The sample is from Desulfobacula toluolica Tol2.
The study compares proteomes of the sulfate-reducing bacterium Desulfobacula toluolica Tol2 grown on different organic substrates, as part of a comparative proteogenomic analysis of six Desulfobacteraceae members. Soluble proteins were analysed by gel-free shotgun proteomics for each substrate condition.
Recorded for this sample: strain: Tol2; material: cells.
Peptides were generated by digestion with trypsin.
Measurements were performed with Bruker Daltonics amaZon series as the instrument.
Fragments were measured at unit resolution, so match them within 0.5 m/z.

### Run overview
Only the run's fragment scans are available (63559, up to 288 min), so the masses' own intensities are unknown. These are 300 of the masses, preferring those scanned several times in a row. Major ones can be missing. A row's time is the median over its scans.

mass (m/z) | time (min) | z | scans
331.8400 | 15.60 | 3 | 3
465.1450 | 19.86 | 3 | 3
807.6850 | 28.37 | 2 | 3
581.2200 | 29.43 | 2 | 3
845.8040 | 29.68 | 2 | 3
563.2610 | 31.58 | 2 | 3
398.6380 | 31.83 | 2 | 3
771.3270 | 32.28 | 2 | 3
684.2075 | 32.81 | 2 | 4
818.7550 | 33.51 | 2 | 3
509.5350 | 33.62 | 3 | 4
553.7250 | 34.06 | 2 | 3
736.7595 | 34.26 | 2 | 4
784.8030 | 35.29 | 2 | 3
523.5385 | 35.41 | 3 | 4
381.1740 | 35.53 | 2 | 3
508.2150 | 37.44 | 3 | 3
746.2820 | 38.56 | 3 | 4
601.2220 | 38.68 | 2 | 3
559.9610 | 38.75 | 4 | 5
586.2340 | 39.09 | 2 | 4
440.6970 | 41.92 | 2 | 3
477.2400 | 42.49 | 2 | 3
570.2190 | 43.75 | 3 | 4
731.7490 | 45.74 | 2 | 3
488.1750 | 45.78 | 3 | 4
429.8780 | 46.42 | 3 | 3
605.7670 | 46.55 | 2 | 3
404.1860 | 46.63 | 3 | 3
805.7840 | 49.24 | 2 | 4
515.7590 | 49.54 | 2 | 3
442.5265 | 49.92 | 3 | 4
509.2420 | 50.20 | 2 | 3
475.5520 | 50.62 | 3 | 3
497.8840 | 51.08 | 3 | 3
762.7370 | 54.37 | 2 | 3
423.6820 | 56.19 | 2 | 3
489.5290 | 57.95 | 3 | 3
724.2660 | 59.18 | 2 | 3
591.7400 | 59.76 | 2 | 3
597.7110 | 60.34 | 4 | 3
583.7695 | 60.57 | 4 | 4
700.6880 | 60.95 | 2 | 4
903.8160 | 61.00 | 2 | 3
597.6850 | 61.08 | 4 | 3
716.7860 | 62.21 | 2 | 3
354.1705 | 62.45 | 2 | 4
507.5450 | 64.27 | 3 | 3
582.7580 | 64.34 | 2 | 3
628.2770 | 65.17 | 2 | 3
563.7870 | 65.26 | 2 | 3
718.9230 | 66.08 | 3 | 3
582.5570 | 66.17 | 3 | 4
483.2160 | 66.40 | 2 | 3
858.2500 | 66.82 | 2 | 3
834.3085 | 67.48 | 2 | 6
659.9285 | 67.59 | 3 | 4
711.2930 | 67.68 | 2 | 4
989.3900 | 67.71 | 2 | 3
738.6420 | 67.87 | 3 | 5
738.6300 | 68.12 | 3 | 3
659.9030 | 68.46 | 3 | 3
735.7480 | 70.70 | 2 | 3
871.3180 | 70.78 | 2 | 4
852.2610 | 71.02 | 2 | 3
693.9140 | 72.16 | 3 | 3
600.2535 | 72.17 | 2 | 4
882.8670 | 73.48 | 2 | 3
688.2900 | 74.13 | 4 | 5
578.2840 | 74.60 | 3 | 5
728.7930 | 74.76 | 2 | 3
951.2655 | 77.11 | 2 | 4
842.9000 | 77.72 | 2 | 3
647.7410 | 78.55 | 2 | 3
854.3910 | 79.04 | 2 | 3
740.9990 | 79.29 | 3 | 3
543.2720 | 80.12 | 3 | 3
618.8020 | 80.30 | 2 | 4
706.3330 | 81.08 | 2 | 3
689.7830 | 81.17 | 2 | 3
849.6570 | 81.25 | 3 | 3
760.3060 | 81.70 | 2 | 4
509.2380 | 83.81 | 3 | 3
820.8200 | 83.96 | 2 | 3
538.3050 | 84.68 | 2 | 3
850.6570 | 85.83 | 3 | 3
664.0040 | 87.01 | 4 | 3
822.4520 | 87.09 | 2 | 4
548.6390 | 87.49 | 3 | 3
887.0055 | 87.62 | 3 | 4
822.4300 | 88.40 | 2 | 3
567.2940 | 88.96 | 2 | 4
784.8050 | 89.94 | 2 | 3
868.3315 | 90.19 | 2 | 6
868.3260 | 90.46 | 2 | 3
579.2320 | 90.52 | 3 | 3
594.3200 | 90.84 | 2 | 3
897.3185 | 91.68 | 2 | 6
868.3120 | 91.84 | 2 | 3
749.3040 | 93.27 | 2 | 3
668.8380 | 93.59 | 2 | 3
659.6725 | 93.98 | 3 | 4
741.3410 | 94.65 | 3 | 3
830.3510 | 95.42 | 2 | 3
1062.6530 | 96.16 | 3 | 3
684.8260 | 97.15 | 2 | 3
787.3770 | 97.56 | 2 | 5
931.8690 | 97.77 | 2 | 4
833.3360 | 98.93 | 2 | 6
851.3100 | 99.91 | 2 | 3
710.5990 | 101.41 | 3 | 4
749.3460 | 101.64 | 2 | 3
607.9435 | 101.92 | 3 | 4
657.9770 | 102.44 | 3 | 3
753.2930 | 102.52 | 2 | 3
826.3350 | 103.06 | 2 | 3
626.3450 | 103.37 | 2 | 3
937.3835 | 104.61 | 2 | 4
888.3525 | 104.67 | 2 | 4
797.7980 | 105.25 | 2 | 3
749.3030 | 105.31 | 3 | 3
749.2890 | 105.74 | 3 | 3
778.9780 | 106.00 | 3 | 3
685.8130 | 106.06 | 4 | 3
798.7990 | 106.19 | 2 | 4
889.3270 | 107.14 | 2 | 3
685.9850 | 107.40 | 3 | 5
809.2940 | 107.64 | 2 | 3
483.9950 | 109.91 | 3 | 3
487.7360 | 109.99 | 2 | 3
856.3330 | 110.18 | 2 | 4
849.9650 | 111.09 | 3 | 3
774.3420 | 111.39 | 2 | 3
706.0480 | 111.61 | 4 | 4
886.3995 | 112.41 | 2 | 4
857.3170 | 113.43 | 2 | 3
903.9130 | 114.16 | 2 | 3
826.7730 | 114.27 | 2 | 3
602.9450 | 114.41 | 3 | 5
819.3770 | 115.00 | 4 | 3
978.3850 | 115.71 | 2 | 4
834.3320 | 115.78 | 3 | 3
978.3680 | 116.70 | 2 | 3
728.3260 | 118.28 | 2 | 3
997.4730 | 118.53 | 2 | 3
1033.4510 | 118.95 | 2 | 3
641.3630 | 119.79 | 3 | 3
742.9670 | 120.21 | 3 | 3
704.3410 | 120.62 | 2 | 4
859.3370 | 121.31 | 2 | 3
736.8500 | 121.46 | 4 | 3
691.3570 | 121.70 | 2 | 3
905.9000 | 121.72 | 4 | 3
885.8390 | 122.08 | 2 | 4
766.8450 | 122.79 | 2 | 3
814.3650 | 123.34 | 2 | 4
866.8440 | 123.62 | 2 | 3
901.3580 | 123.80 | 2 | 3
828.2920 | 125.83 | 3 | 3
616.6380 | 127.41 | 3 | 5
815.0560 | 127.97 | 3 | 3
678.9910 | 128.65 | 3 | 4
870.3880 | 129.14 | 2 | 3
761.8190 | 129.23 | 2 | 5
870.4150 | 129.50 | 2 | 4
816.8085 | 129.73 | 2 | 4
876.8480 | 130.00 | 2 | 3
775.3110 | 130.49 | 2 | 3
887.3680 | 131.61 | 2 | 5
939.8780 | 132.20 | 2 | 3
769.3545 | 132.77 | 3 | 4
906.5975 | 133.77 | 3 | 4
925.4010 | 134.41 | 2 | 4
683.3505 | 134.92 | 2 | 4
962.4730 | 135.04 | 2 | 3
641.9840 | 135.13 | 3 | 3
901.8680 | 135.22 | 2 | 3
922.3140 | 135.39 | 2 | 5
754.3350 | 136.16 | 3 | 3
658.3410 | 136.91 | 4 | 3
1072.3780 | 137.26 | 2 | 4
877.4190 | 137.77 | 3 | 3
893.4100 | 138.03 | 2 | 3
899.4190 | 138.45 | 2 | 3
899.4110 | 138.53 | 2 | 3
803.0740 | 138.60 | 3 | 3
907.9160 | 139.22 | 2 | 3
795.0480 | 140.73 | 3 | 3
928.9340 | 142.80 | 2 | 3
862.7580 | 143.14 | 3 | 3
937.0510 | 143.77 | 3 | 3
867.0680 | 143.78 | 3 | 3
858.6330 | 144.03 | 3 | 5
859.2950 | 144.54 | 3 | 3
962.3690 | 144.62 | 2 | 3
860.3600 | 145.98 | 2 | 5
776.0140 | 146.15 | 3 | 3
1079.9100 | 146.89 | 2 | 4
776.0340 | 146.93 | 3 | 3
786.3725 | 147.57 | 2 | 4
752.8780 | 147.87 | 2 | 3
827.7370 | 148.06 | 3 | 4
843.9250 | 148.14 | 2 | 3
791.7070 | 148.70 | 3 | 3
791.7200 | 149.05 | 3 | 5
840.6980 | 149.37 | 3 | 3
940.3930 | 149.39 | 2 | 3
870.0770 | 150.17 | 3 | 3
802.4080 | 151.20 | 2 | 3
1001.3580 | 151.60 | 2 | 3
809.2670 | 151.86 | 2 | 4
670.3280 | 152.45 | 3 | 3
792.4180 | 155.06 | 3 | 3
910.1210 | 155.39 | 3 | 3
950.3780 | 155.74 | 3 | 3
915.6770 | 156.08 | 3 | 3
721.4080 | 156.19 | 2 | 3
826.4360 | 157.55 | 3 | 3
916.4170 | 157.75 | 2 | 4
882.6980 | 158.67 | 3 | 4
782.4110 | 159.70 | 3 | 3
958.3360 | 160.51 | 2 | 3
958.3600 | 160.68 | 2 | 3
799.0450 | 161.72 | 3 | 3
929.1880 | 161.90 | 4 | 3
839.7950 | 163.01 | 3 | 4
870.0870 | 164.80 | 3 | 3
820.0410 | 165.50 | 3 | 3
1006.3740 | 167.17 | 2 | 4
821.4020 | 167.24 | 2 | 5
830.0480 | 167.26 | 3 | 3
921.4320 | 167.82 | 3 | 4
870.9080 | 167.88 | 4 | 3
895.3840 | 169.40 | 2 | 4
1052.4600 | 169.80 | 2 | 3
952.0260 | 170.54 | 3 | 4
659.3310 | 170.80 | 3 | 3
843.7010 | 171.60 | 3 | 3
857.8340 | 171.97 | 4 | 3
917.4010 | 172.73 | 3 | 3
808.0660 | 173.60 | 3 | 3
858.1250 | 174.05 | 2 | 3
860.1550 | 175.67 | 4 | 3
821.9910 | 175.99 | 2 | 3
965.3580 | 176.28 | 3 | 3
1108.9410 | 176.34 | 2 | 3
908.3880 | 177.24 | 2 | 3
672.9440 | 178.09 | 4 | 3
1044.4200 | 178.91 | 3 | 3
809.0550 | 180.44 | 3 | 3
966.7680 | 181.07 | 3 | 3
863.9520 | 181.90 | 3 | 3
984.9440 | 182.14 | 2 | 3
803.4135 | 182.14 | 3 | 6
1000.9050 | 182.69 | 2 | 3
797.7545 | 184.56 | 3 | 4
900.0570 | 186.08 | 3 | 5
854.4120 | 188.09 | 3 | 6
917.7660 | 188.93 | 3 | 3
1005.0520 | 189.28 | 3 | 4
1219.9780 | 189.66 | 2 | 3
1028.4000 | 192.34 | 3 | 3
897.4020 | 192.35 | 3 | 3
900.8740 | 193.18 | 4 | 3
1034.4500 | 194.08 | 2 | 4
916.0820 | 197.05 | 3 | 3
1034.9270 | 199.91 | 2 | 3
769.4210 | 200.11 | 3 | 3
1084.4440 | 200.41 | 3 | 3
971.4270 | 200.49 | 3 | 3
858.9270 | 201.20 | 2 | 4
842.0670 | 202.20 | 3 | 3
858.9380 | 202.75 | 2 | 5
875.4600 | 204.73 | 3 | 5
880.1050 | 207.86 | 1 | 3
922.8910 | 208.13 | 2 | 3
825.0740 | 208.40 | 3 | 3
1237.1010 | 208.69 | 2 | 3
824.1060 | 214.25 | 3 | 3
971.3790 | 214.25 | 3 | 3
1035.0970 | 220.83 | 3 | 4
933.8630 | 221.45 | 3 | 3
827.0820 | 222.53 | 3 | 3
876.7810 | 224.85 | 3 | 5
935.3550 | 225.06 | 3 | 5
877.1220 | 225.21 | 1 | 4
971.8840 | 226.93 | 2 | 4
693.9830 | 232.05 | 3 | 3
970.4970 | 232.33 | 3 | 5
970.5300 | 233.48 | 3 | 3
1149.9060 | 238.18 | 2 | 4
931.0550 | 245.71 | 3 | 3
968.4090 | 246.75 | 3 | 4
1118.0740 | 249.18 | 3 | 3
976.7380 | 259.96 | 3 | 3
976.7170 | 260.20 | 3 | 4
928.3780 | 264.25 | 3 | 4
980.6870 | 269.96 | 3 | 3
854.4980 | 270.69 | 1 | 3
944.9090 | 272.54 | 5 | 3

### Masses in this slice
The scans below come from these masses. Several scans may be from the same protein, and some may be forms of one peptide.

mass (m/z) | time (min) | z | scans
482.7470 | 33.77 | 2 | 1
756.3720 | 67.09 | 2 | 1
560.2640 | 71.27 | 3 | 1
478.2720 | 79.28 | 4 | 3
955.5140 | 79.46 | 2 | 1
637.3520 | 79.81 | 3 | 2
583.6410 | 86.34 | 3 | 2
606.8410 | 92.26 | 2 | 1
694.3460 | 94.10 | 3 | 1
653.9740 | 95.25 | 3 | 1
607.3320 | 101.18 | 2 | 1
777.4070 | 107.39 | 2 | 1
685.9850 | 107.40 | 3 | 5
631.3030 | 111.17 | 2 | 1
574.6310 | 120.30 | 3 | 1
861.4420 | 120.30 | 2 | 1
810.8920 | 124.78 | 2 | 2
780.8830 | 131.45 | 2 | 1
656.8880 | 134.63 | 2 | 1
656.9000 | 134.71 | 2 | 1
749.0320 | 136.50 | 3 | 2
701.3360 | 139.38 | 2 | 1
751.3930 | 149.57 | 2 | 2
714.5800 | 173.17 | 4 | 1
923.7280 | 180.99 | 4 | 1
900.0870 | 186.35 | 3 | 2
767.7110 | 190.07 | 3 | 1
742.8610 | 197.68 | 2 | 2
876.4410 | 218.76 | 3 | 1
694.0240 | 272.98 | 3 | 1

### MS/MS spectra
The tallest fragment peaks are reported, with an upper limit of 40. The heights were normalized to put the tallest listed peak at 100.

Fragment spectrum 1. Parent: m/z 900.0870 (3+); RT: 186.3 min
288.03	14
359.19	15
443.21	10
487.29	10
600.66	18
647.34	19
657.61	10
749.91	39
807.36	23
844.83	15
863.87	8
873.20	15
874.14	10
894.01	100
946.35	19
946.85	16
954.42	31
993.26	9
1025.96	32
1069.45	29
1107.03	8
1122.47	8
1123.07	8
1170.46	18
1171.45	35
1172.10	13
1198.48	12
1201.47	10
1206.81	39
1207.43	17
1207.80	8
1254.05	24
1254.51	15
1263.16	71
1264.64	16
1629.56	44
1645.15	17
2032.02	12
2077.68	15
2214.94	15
Rank 1: IDIDPTKVEMGWIMDFC(+57.02)C(+57.02)QALR - 0.99
Fragment assignments:
288.03: y2
359.19: y3
487.29: y4
600.66: b11(2+) or y9(2+)
647.34: y5
657.61: y10(2+)
749.91: b13(2+)
807.36: y6
844.83: y13(2+)
863.87: b15-H2O(2+)
873.20: b15(2+)
894.01: prec-H2O(3+)
946.35: b16(2+)
954.42: y7
1069.45: y8
1170.46: b19(2+)
1254.05: b21-NH3(2+) or b21-H2O(2+)

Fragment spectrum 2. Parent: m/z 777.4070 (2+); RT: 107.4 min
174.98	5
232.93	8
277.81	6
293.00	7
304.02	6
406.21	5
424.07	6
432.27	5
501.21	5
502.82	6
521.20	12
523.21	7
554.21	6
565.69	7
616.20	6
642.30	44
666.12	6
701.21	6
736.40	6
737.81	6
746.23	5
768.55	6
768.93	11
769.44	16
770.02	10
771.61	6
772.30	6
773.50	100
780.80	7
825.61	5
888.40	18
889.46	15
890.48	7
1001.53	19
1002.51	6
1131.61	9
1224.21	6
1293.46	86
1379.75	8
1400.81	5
Rank 1: FLYELDMPIKER - 0.99
Fragment assignments:
174.98: y1
232.93: a2
304.02: y2
406.21: b3-H2O
424.07: b3
432.27: y3
501.21: y8(2+)
565.69: y9(2+)
642.30: y5
666.12: b5
768.55: prec-H2O(2+)
773.50: y6
888.40: y7
1001.53: y8
1002.51: y8+i
1293.46: y10
1379.75: b11

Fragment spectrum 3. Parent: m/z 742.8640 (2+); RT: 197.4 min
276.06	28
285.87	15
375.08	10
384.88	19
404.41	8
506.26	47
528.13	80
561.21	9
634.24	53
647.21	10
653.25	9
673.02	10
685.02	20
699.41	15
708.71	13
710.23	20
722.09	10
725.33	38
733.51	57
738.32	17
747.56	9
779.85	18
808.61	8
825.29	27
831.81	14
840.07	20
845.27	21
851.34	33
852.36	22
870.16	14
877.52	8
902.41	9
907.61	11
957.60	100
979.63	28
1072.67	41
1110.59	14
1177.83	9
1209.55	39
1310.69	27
Rank 1: (-17.03)-QMGLDPILQMVTR - 0.99
Fragment assignments:
276.06: y2
375.08: y3
506.26: y4
528.13: b5
634.24: y5
733.51: prec-H2O(2+)
738.32: b7
747.56: y6
851.34: b8
852.36: b8+i
957.60: y8
979.63: b9
1072.67: y9
1110.59: b10
1209.55: b11
1310.69: b12

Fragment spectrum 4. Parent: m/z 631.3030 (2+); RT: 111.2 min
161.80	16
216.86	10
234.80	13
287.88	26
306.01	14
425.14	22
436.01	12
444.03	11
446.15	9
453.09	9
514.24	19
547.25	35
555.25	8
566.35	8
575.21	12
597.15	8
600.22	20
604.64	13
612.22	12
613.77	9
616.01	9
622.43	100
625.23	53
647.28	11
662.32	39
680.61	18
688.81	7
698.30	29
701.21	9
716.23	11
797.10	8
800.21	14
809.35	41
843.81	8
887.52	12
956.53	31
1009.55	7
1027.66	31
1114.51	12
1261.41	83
Rank 1: FSAFFDTGLEK - 0.99
Fragment assignments:
306.01: b3
425.14: a4
446.15: y4
453.09: b4
514.24: y9(2+)
547.25: y5
600.22: b5
622.43: prec-H2O(2+)
662.32: y6
809.35: y7
956.53: y8
1009.55: y9-H2O
1027.66: y9
1114.51: y10

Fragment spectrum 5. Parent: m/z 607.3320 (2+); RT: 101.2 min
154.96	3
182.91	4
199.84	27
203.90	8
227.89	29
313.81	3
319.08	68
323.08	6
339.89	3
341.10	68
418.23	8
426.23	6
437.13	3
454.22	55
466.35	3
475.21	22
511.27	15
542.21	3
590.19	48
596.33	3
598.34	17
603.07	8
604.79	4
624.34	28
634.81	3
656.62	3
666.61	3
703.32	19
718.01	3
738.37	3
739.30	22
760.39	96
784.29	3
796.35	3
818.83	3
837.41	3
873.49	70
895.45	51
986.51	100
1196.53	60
Rank 1: NIIIGIDGVN(+0.98)GK - 0.98
Fragment assignments:
227.89: b2
319.08: y3
323.08: b3-H2O
341.10: b3
418.23: y4
426.23: a4
454.22: b4
475.21: y5
511.27: b5
590.19: y6
596.33: a6
598.34: prec-H2O(2+)
624.34: b6
703.32: y7
739.30: b7
760.39: y8
796.35: b8
873.49: y9
895.45: b9
986.51: y10

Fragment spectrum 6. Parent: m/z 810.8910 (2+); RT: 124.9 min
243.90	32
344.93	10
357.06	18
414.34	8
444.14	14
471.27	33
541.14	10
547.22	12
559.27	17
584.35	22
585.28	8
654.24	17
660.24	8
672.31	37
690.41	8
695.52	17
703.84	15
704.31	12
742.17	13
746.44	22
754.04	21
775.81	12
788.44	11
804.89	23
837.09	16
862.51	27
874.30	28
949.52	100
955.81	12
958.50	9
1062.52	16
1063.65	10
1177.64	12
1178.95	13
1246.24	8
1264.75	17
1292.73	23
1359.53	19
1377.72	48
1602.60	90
Rank 1: ITNDDISDYLGGLPK - 0.99
Fragment assignments:
243.90: y2
357.06: y3
414.34: y4
444.14: b4
471.27: y5
541.14: b5-H2O
559.27: b5
584.35: y6
585.28: y6+i
654.24: b6-H2O
672.31: b6
703.84: y13(2+)
742.17: b7-NH3
862.51: y8
874.30: b8
949.52: y9
1062.52: y10
1063.65: y10+i
1177.64: y11
1264.75: b12
1292.73: y12
1359.53: b13-H2O
1377.72: b13

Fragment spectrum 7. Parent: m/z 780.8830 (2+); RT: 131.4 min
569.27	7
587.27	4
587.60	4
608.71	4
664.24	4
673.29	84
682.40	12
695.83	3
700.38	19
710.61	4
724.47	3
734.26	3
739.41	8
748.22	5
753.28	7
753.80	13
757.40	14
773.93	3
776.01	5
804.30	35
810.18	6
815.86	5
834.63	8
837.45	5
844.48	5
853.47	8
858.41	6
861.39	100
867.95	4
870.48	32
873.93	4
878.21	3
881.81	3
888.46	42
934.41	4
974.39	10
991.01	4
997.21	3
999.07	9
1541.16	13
Rank 1: TLMQLLGMPSGPC(+57.02)R - 0.90
Fragment assignments:
569.27: b5-H2O
587.27: b5
673.29: y6
682.40: b6-H2O
700.38: b6
739.41: b7-H2O
757.40: b7
804.30: y7
861.39: y8
870.48: b8-H2O
888.46: b8
974.39: y9

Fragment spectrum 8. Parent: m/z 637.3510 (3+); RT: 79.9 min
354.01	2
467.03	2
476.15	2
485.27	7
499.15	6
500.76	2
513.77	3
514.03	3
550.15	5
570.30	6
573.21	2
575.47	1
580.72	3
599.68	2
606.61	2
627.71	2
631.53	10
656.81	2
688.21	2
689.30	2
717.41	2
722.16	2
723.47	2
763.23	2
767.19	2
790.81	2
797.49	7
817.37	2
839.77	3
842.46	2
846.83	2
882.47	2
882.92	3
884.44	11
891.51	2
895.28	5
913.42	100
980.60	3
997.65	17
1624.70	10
Rank 1: LGLTKEELLPQGHYIAK - 0.99
Fragment assignments:
499.15: b9(2+)
514.03: y9(2+)
570.30: y10(2+)
580.72: y15(3+)
790.81: b14(2+)
846.83: b15(2+)
882.92: b16(2+)
884.44: b8
913.42: y8
980.60: b9-NH3
997.65: b9

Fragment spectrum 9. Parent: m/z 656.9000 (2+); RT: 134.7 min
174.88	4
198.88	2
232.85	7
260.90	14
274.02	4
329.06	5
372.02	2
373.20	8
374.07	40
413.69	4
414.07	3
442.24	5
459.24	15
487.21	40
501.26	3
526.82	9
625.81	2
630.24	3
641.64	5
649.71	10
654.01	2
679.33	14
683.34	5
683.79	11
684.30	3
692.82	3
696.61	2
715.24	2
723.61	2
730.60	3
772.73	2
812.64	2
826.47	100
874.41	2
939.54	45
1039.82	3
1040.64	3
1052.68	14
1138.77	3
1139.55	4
Rank 1: IFILPVEQVVR - 0.99
Fragment assignments:
174.88: y1
260.90: b2
274.02: y2
373.20: y3
374.07: b3
413.69: y7(2+)
459.24: a4
487.21: b4
501.26: y4
526.82: y9(2+)
630.24: y5
683.34: b6
826.47: y7
939.54: y8
1052.68: y9
1138.77: b10

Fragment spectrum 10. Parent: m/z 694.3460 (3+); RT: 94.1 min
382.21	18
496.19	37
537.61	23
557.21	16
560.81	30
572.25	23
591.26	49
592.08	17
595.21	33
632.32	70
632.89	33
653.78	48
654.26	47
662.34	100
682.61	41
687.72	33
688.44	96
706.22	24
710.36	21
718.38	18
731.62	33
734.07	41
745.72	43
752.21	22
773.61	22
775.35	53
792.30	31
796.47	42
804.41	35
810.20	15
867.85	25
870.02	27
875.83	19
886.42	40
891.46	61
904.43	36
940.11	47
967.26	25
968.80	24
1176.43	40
Rank 1: ALDPTKHLDWEIAEDAEK - 0.99
Fragment assignments:
382.21: b7(2+)
496.19: b9(2+)
591.26: y5
592.08: y5+i
653.78: b11(2+)
662.34: y6
688.44: prec-H2O(3+)
710.36: b12(2+)
745.72: b13(2+)
775.35: y7
792.30: y13(2+)
810.20: b14(2+)
867.85: b15(2+)
891.46: y15(2+)
904.43: y8

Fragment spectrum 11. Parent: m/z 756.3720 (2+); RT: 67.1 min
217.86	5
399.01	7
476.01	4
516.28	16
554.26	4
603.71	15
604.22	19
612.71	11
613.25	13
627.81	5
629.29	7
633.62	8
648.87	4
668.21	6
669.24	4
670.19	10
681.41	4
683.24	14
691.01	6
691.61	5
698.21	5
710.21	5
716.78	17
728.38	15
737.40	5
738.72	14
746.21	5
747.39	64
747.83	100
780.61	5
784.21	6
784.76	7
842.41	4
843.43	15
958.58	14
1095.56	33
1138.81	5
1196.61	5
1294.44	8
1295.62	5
Rank 1: WTEHDDVIAQVAK - 0.99
Fragment assignments:
399.01: b3-H2O
516.28: y5
554.26: b4
603.71: y11-H2O(2+)
613.25: y11(2+)
629.29: y6
669.24: b5
683.24: b12(2+)
728.38: y7
747.39: prec-H2O(2+)
784.21: b6
843.43: y8
958.58: y9
1095.56: y10
1294.44: b11
1295.62: b11+i

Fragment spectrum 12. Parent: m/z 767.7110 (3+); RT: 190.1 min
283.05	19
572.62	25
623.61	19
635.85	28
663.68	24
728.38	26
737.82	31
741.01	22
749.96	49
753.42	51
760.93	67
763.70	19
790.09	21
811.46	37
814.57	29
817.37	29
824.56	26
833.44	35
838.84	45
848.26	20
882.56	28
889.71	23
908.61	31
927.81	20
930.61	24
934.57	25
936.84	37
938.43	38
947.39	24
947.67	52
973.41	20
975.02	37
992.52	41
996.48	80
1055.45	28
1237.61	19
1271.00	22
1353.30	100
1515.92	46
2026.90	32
Rank 1: YFPDPDLVPLIVDDQWIQK - 0.70 or another sequence or form - 0.30
Fragment assignments:
283.05: a2
572.62: y9(2+)
635.85: b11(2+)
817.37: y6
848.26: b7
889.71: y15(2+)
938.43: y16-H2O(2+)
947.67: y16(2+)
996.48: y17(2+)
2026.90: b17

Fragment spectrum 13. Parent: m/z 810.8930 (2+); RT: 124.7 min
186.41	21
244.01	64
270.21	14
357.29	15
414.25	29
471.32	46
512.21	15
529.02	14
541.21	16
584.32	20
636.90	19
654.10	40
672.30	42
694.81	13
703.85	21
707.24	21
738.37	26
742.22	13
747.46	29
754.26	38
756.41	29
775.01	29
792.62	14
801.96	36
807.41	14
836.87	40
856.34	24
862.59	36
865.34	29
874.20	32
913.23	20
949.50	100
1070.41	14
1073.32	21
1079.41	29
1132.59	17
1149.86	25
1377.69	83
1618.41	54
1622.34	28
The same precursor as scan 6 and at about the same time. Recurring here: that scan's y2, y3, y4, y5, y6, y8, y9 and y13(2+).
Rank 1: ITNDDISDYLGGLPK - 0.99
Fragment assignments:
244.01: y2
357.29: y3
414.25: y4
471.32: y5
541.21: b5-H2O
584.32: y6
672.30: b6
694.81: y13-H2O(2+)
703.85: y13(2+)
747.46: y7
754.26: y14(2+)
801.96: prec-H2O(2+)
856.34: b8-H2O
862.59: y8
874.20: b8
949.50: y9
1132.59: b10-H2O
1377.69: b13

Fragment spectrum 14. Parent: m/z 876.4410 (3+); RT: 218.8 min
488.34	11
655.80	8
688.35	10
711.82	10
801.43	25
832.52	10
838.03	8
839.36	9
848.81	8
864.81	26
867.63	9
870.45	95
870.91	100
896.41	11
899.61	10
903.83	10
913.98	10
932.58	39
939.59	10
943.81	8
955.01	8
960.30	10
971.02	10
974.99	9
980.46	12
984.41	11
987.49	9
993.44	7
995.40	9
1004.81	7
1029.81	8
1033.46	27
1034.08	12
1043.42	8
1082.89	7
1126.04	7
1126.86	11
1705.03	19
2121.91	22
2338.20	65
Rank 1: C(+57.02)ESSVSILESILEHEILSIPFPK - 0.99
Fragment assignments:
488.34: y4
655.80: y11(2+)
688.35: y6
711.82: y12(2+)
801.43: y7
848.81: b15-H2O(2+) or b15-NH3(2+)
867.63: y15-H2O(2+)
870.45: prec-H2O(3+)
896.41: y8-H2O
913.98: b16(2+)
932.58: y16(2+)
980.46: y17-H2O(2+)
987.49: b9-H2O
1004.81: b18-H2O(2+)
1033.46: y18(2+)
1043.42: y9
1082.89: y19(2+)
1126.04: y20(2+)
2121.91: b19-H2O
2338.20: y21

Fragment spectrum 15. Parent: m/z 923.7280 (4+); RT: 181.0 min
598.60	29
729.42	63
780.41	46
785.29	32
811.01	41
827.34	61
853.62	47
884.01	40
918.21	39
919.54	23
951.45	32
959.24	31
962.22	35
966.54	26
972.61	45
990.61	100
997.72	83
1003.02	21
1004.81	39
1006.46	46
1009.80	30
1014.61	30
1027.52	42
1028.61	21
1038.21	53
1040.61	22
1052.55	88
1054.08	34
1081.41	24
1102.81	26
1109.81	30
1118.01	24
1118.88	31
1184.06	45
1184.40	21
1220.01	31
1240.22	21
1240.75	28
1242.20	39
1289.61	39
Rank 1: TVKENASELAAVIMEPFLGAGGVVLPKPGYLEHVR - 0.90
Fragment assignments:
598.60: y10(2+) or b12-H2O(2+)
729.42: b14(2+)
827.34: y23(3+)
884.01: y25(3+)
919.54: prec-H2O(4+)
972.61: b18(2+) or b9
1054.08: y20(2+)
1118.01: y21(2+)
1240.22: y23(2+) or b25-H2O(2+)
1289.61: y24(2+)

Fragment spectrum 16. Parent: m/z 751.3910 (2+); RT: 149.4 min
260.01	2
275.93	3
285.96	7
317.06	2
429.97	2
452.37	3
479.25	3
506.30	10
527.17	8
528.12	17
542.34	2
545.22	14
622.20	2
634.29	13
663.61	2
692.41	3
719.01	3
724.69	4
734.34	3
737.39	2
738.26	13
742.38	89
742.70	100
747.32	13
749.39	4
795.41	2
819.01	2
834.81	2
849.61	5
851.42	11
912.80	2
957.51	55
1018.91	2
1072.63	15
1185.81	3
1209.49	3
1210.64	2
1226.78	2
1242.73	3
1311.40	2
Against scan 3, the neutral mass is about 17.05 Da heavier. Recurring here: scan 3's y2, y4, y5, y6, y8 and y9. Shifted by that mass: scan 3's b5 to 545.22.
Rank 1: QMGLDPILQMVTR - 0.99
Fragment assignments:
275.93: y2
429.97: b4
479.25: y8(2+)
506.30: y4
527.17: b5-H2O
528.12: b5-NH3
545.22: b5
634.29: y5
737.39: b7-H2O
738.26: b7-NH3
742.70: prec-H2O(2+)
747.32: y6
851.42: b8-NH3
957.51: y8
1072.63: y9
1185.81: y10
1209.49: b11-NH3
1210.64: b11-NH3+i
1242.73: y11

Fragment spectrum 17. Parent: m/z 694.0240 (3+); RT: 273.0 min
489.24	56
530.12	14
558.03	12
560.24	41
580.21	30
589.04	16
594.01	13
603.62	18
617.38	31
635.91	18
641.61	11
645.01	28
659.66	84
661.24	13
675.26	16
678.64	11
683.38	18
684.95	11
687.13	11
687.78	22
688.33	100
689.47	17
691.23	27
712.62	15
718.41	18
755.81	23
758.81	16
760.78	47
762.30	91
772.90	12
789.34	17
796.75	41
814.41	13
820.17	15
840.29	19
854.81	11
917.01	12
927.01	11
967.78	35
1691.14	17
Rank 1: FGIAVSSEVMAILAMANDLK - 0.90
Fragment assignments:
489.24: y4
530.12: y10(2+)
560.24: y5
603.62: b12(2+)
659.66: b13(2+)
688.33: prec-H2O(3+)
691.23: y6
760.78: b15(2+)
762.30: y7
796.75: y15(2+) or b16(2+)
967.78: b19(2+)

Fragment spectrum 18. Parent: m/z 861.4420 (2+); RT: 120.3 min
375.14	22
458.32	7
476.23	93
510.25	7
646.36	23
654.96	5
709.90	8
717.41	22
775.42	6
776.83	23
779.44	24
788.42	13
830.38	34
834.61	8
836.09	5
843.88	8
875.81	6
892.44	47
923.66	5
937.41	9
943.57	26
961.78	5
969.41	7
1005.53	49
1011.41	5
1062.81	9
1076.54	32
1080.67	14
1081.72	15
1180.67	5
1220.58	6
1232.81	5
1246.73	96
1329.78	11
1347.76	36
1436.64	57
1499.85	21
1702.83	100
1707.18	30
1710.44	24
Rank 1: GLDEQVHLLAGITPMK - 0.99
Fragment assignments:
375.14: y3
458.32: y4-H2O
476.23: y4
646.36: y6
709.90: y13-H2O(2+)
717.41: y7
776.83: y14(2+)
779.44: b7
788.42: b15(2+)
830.38: y8
892.44: b8
943.57: y9
1005.53: b9
1076.54: b10
1080.67: y10
1246.73: b12
1329.78: b13-H2O
1347.76: b13
1436.64: y13

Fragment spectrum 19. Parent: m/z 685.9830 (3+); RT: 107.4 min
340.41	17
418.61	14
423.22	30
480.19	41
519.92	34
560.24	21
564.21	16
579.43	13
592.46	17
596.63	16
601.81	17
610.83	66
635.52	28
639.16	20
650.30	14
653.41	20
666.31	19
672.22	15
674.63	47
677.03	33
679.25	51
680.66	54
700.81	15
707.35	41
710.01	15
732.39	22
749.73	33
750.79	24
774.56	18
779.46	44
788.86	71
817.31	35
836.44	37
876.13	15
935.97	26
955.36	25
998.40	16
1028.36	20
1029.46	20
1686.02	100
Rank 1: LADYHVTESGFGADIGFEK - 0.99
Fragment assignments:
418.61: y8(2+)
423.22: y3
480.19: y4
564.21: y11(2+)
601.81: b11-H2O(2+)
610.83: b11(2+)
639.16: b12(2+)
674.63: b13(2+)
679.25: y13(2+)
732.39: b14(2+)
779.46: y7
788.86: b15(2+)
817.31: b16(2+)
836.44: y8
955.36: b18(2+)
998.40: b9-H2O

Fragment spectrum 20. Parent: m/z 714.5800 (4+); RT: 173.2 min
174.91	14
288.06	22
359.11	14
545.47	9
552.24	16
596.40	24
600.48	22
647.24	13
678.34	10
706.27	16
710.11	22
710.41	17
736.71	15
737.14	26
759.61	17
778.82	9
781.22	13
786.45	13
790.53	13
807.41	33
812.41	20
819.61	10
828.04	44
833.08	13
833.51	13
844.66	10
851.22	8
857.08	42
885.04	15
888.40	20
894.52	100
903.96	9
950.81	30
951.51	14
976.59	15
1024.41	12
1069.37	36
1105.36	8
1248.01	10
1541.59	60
Rank 1: RIDIDPTKVEMGWIMDFC(+57.02)C(+57.02)QALR at M+1 - 0.99
Fragment assignments:
174.91: y1
288.06: y2
359.11: y3
552.24: b14(3+)
647.24: y5
678.34: b12(2+)
710.41: b6
736.71: b18(3+)
778.82: y12(2+)
786.45: y19(3+)
807.41: y6
828.04: b14(2+)
844.66: y13(2+)
950.81: b16(2+)
1024.41: b17(2+)
1069.37: y8
1541.59: b13

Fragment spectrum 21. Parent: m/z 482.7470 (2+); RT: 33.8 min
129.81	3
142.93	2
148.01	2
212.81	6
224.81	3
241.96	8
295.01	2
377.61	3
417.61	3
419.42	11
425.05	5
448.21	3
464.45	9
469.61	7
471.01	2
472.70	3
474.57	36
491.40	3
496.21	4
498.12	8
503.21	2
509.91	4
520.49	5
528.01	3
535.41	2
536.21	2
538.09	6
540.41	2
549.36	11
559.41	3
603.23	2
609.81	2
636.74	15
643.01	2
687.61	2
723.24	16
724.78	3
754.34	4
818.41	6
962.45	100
Rank 1: LQNLAYDK - 0.65 or another sequence or form - 0.35
Fragment assignments:
241.96: b2
425.05: y3
474.57: prec-NH3(2+)
496.21: y4
723.24: y6
818.41: b7

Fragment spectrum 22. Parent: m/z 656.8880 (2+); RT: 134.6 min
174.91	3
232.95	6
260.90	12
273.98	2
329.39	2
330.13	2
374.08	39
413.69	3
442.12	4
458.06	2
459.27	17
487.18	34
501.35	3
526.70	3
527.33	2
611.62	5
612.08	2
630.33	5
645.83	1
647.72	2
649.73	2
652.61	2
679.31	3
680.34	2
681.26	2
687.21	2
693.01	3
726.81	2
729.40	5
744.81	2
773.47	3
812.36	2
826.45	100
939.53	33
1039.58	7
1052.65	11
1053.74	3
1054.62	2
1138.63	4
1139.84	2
Same precursor as scan 9 and at about the same time. The peaks in common include scan 9's b10, y4, y5, y7, y7(2+), y8, y9 and y9(2+).
Rank 1: IFILPVEQVVR - 0.99
Fragment assignments:
374.08: b3
413.69: y7(2+)
459.27: a4
487.18: b4
501.35: y4
526.70: y9(2+)
630.33: y5
729.40: y6
826.45: y7
939.53: y8
1039.58: b9
1052.65: y9
1053.74: y9+i
1138.63: b10

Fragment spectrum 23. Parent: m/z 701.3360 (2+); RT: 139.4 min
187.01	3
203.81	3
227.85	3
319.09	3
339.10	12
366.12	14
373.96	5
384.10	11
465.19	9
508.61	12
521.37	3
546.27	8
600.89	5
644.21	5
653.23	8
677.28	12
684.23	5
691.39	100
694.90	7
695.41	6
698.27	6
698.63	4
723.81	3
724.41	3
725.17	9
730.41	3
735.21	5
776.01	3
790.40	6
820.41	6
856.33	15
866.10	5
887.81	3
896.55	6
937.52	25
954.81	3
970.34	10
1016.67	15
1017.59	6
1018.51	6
Rank 1: DSYVFLMNLDGK - 0.99
Fragment assignments:
187.01: y2-NH3
319.09: y3
339.10: y6(2+)
366.12: b3
465.19: b4
546.27: y5
677.28: y6
790.40: y7
856.33: b7
937.52: y8
970.34: b8
1018.51: y9-H2O

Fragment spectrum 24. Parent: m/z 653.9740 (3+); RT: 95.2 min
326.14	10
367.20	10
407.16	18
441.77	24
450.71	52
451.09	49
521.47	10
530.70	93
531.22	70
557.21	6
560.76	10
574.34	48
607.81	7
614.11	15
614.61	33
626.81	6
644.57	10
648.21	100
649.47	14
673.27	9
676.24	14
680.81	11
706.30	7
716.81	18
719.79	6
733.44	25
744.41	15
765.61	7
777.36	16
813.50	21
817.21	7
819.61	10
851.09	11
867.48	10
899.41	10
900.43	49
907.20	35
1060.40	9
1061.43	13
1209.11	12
Rank 1: RPPLDAYSPDDPNDFIK - 0.98
Fragment assignments:
326.14: b6(2+)
367.20: y6(2+)
407.16: y3 or b7(2+)
441.77: b8-H2O(2+)
450.71: b8(2+)
530.70: y9(2+)
557.21: b10(2+)
574.34: y10(2+)
614.61: b11(2+)
648.21: prec-H2O(3+)
719.79: b13(2+)
733.44: y6
777.36: b14(2+)
813.50: b7
851.09: b15(2+)
900.43: b8
907.20: b16(2+)
1060.40: y9

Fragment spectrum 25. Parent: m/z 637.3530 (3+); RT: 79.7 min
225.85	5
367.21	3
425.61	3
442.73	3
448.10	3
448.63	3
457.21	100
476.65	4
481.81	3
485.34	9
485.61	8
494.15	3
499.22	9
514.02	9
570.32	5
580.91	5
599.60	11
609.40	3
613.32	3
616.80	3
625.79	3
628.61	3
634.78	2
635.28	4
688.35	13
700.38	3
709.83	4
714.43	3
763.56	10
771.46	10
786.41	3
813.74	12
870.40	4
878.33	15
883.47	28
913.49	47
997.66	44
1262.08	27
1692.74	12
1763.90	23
The same precursor as scan 8 and at about the same time. The peaks in common include scan 8's b9, b9(2+), y8, y9(2+), y10(2+) and y15(3+).
Rank 1: LGLTKEELLPQGHYIAK - 0.99
Fragment assignments:
367.21: b4-H2O
442.73: b8(2+)
457.21: y8(2+)
485.34: a5
494.15: y4
499.22: b9(2+)
514.02: y9(2+)
570.32: y10(2+)
580.91: y15(3+)
599.60: y16(3+)
613.32: y5-H2O
625.79: y11-H2O(2+)
635.28: y11(2+)
688.35: y6
763.56: y13(2+)
771.46: b7
813.74: y14(2+)
870.40: y15(2+)
913.49: y8
997.66: b9
1692.74: b15
1763.90: b16

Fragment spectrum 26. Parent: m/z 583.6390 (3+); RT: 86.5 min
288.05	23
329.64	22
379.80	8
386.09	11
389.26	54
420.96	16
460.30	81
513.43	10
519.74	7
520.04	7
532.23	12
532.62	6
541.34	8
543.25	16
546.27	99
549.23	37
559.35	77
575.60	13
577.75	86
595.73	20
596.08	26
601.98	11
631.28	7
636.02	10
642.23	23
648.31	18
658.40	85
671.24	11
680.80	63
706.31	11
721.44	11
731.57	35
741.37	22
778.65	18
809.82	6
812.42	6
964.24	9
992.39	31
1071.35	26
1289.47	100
Rank 1: YSGLKPDC(+57.02)AVVVATIR - 0.99
Fragment assignments:
288.05: y2
329.64: y6(2+)
389.26: y3
420.96: b4
460.30: y4
532.23: b5-NH3
541.34: y5-H2O
543.25: y10-H2O(2+)
546.27: b10(2+)
549.23: b5
559.35: y5
577.75: prec-H2O(3+)
596.08: b11(2+)
658.40: y6
680.80: b13(2+)
721.44: y13(2+)
731.57: b14(2+)
741.37: y14-NH3(2+) or y14-H2O(2+)
992.39: b9
1289.47: b12

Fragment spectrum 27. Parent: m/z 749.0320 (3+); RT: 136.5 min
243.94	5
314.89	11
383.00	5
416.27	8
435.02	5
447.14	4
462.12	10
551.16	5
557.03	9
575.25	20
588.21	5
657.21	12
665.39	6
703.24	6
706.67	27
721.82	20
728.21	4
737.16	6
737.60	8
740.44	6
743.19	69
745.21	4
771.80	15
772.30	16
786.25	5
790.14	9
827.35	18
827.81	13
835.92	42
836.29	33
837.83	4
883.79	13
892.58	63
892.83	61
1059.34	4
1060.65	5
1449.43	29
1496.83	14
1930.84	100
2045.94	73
Rank 1: AGADFIQTQC(+57.02)IFNLDKFEK - 0.99
Fragment assignments:
314.89: b4
447.14: y7(2+)
462.12: b5
551.16: y4
575.25: b6
657.21: y10(2+)
703.24: b7
706.67: y17(3+)
721.82: y11(2+)
743.19: prec-H2O(3+)
772.30: y12(2+)
786.25: b8-H2O
790.14: b14(2+)
827.81: y13-NH3(2+)
835.92: y13(2+)
883.79: y14-NH3(2+) or y14-H2O(2+)
892.58: y14(2+)
1059.34: y17(2+)
1930.84: y15
2045.94: y16

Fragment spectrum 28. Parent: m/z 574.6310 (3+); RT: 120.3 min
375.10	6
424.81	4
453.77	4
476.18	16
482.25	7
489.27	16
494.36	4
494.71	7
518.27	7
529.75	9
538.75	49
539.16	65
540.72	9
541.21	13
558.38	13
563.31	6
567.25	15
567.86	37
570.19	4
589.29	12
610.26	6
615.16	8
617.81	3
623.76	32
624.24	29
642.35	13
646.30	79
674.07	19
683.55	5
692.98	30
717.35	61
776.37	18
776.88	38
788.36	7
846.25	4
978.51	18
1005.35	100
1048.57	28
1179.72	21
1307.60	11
Same neutral mass as scan 18, in a different charge state and at about the same time. The peaks in common include scan 18's b9, b15(2+), y3, y4, y6, y7 and y14(2+).
Rank 1: GLDEQVHLLAGITPMK - 0.99
Fragment assignments:
375.10: y3
476.18: y4
494.36: b9-H2O(2+)
518.27: y14(3+)
529.75: b10-H2O(2+)
539.16: b10(2+)
541.21: y10(2+)
558.38: b11-H2O(2+)
567.25: b11(2+)
589.29: y5
623.76: b12(2+)
642.35: b6
646.30: y6
674.07: b13(2+)
717.35: y7
776.88: y14(2+)
788.36: b15(2+)
1005.35: b9
1179.72: y11
1307.60: y12

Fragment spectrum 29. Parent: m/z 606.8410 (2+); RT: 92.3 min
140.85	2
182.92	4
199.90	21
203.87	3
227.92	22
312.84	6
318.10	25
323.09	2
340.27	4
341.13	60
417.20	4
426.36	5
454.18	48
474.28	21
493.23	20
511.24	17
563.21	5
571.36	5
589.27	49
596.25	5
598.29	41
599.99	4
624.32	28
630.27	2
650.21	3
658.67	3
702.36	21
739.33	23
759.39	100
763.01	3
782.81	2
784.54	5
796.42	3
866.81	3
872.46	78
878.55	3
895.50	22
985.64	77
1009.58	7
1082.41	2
Compared with scan 5, the neutral mass is about 0.98 Da lighter. Shared peaks include scan 5's b2, b3, b4, b5, b6, b7, b8 and b9.
Rank 1: NIIIGIDGVNGK - 0.99
Fragment assignments:
199.90: a2
227.92: b2
318.10: y3
323.09: b3-H2O
341.13: b3
417.20: y4
426.36: a4
454.18: b4
474.28: y5
493.23: b5-H2O or y10(2+)
511.24: b5
571.36: y6-H2O
589.27: y6
598.29: prec-H2O(2+)
624.32: b6
702.36: y7
739.33: b7
759.39: y8
796.42: b8
872.46: y9
878.55: b9-NH3
895.50: b9
985.64: y10
1009.58: b10

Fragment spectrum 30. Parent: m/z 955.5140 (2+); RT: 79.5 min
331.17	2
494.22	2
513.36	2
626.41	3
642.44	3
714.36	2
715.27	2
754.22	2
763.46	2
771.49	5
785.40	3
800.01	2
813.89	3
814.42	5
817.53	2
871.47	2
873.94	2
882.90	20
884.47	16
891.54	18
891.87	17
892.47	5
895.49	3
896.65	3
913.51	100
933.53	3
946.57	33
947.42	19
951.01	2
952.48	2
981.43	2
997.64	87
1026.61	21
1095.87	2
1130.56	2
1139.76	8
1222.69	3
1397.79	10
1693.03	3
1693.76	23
The same neutral mass as scan 8, at another charge and at about the same time. The peaks in common include that scan's b8, b9, b16(2+) and y8.
Rank 1: LGLTKEELLPQGHYIAK - 0.99
Fragment assignments:
331.17: y3
494.22: y4
513.36: b5
642.44: b6
763.46: y13(2+)
771.49: b7
813.89: y14(2+)
882.90: b16(2+)
884.47: b8
895.49: y8-H2O
896.65: y8-NH3
913.51: y8
946.57: prec-H2O(2+)
997.64: b9
1026.61: y9
1139.76: y10
1222.69: b11
1397.79: y12
1693.03: b15

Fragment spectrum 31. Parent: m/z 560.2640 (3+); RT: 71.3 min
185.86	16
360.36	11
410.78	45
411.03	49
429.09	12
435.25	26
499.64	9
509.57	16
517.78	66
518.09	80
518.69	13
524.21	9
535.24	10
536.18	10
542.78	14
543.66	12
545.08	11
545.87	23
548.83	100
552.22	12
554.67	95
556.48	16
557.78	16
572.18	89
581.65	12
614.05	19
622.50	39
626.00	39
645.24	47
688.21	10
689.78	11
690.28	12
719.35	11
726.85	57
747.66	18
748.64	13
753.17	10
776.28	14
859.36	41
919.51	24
Rank 1: GQDKTDVDTFHFLR - 0.99
Fragment assignments:
360.36: y5(2+)
410.78: y6(2+)
429.09: b4
435.25: y3
518.09: y8(2+)
572.18: y4
622.50: b11(2+)
626.00: y10(2+)
645.24: b6
690.28: y11(2+)
719.35: y5
747.66: y12(2+)
753.17: b13(2+)
859.36: b8

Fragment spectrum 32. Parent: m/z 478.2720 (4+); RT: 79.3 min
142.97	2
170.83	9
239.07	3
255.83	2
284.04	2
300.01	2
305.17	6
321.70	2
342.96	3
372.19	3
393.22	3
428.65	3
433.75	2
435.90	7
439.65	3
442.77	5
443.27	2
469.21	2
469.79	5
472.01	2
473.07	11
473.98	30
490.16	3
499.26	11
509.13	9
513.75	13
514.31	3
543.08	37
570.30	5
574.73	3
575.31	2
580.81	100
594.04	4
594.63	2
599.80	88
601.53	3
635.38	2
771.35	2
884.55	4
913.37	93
Same neutral mass as scan 25, at another charge and at about the same time. The peaks in common include that scan's b7, b8(2+), b9(2+), y8, y9(2+), y10(2+), y15(3+) and y16(3+).
Rank 1: LGLTKEELLPQGHYIAK - 0.99
Fragment assignments:
170.83: b2
342.96: y9(3+)
442.77: b8(2+)
473.07: b13(3+)
473.98: prec-H2O(4+)
499.26: b9(2+)
513.75: y9(2+)
543.08: y14(3+)
570.30: y10(2+)
580.81: y15(3+)
599.80: y16(3+)
771.35: b7
884.55: b8
913.37: y8

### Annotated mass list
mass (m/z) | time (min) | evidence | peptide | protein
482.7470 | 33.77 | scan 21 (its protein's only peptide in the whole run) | LQNLAYDK (uncertain) | ppiD, if the peptide is right (rests on one peptide)
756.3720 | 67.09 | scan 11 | WTEHDDVIAQVAK | dapA
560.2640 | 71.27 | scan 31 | GQDKTDVDTFHFLR | Predicted coenzyme F420 hydrogenase/dehydrogenase, beta subunit (K0NH74)
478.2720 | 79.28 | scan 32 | LGLTKEELLPQGHYIAK | fhs
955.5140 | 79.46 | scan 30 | LGLTKEELLPQGHYIAK | fhs
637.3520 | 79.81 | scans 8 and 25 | LGLTKEELLPQGHYIAK | fhs
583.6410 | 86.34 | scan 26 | YSGLKPDC(+57.02)AVVVATIR | fhs
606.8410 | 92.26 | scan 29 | NIIIGIDGVNGK | fhs
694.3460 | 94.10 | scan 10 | ALDPTKHLDWEIAEDAEK | fhs
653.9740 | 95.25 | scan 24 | RPPLDAYSPDDPNDFIK | Predicted coenzyme F420 hydrogenase/dehydrogenase, beta subunit (K0NH74)
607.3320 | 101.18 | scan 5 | NIIIGIDGVN(+0.98)GK | fhs
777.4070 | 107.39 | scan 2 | FLYELDMPIKER | fhs
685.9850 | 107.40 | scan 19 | LADYHVTESGFGADIGFEK | fhs
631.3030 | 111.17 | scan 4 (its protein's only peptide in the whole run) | FSAFFDTGLEK | Isochorismatase (K0NSK4) (rests on one peptide)
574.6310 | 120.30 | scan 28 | GLDEQVHLLAGITPMK | metF4
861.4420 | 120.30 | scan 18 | GLDEQVHLLAGITPMK | metF4
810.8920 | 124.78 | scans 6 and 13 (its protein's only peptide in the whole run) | ITNDDISDYLGGLPK | Predicted iron-sulfur cluster assembly protein (NifU like protein) (K0NC91) (rests on one peptide)
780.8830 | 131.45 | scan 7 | TLMQLLGMPSGPC(+57.02)R | dapA
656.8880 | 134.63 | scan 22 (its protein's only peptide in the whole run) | IFILPVEQVVR | glnB2 (rests on one peptide)
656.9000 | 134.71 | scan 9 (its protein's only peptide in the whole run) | IFILPVEQVVR | glnB2 (rests on one peptide)
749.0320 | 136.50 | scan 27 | AGADFIQTQC(+57.02)IFNLDKFEK | metF4
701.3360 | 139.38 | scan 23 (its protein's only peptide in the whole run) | DSYVFLMNLDGK | Conserved uncharacterized protein (K0N865) (rests on one peptide)
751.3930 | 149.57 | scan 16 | QMGLDPILQMVTR | metF4
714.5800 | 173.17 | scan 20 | RIDIDPTKVEMGWIMDFC(+57.02)C(+57.02)QALR at M+1 | fhs
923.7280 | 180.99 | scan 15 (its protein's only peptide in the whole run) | TVKENASELAAVIMEPFLGAGGVVLPKPGYLEHVR | pat (rests on one peptide)
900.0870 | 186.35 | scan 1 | IDIDPTKVEMGWIMDFC(+57.02)C(+57.02)QALR | fhs
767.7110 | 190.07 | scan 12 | YFPDPDLVPLIVDDQWIQK (uncertain) | gatB, if the peptide is right
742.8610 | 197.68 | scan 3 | (-17.03)-QMGLDPILQMVTR | metF4
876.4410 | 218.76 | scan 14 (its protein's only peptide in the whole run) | C(+57.02)ESSVSILESILEHEILSIPFPK | glyS (rests on one peptide)
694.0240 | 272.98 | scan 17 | FGIAVSSEVMAILAMANDLK | fhs

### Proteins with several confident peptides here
- Scans 1, 2, 5, 8, 10, 17, 19, 20, 25, 26, 29, 30 and 32: 9 peptides of Formate--tetrahydrofolate ligase (fhs, K0NKT5). These scans cover residues 2-19, 31-47, 176-210, 220-239, 317-335, 343-358 and 469-480 of its 591 residues.
- Scans 3, 16, 18, 27 and 28: 3 peptides of Methylenetetrahydrofolate reductase (metF4, K0N9S6). These scans cover residues 70-82, 182-200 and 209-224 of its 307 residues.
- Scans 7 and 11: 2 peptides of 4-hydroxy-tetrahydrodipicolinate synthase (dapA, K0NIB5). These scans cover residues 53-65 and 274-287 of its 344 residues.
- Scans 24 and 31: 2 peptides of Predicted coenzyme F420 hydrogenase/dehydrogenase, beta subunit (TOL2_C24200, K0NH74). These scans cover residues 240-253 and 303-319 of its 319 residues.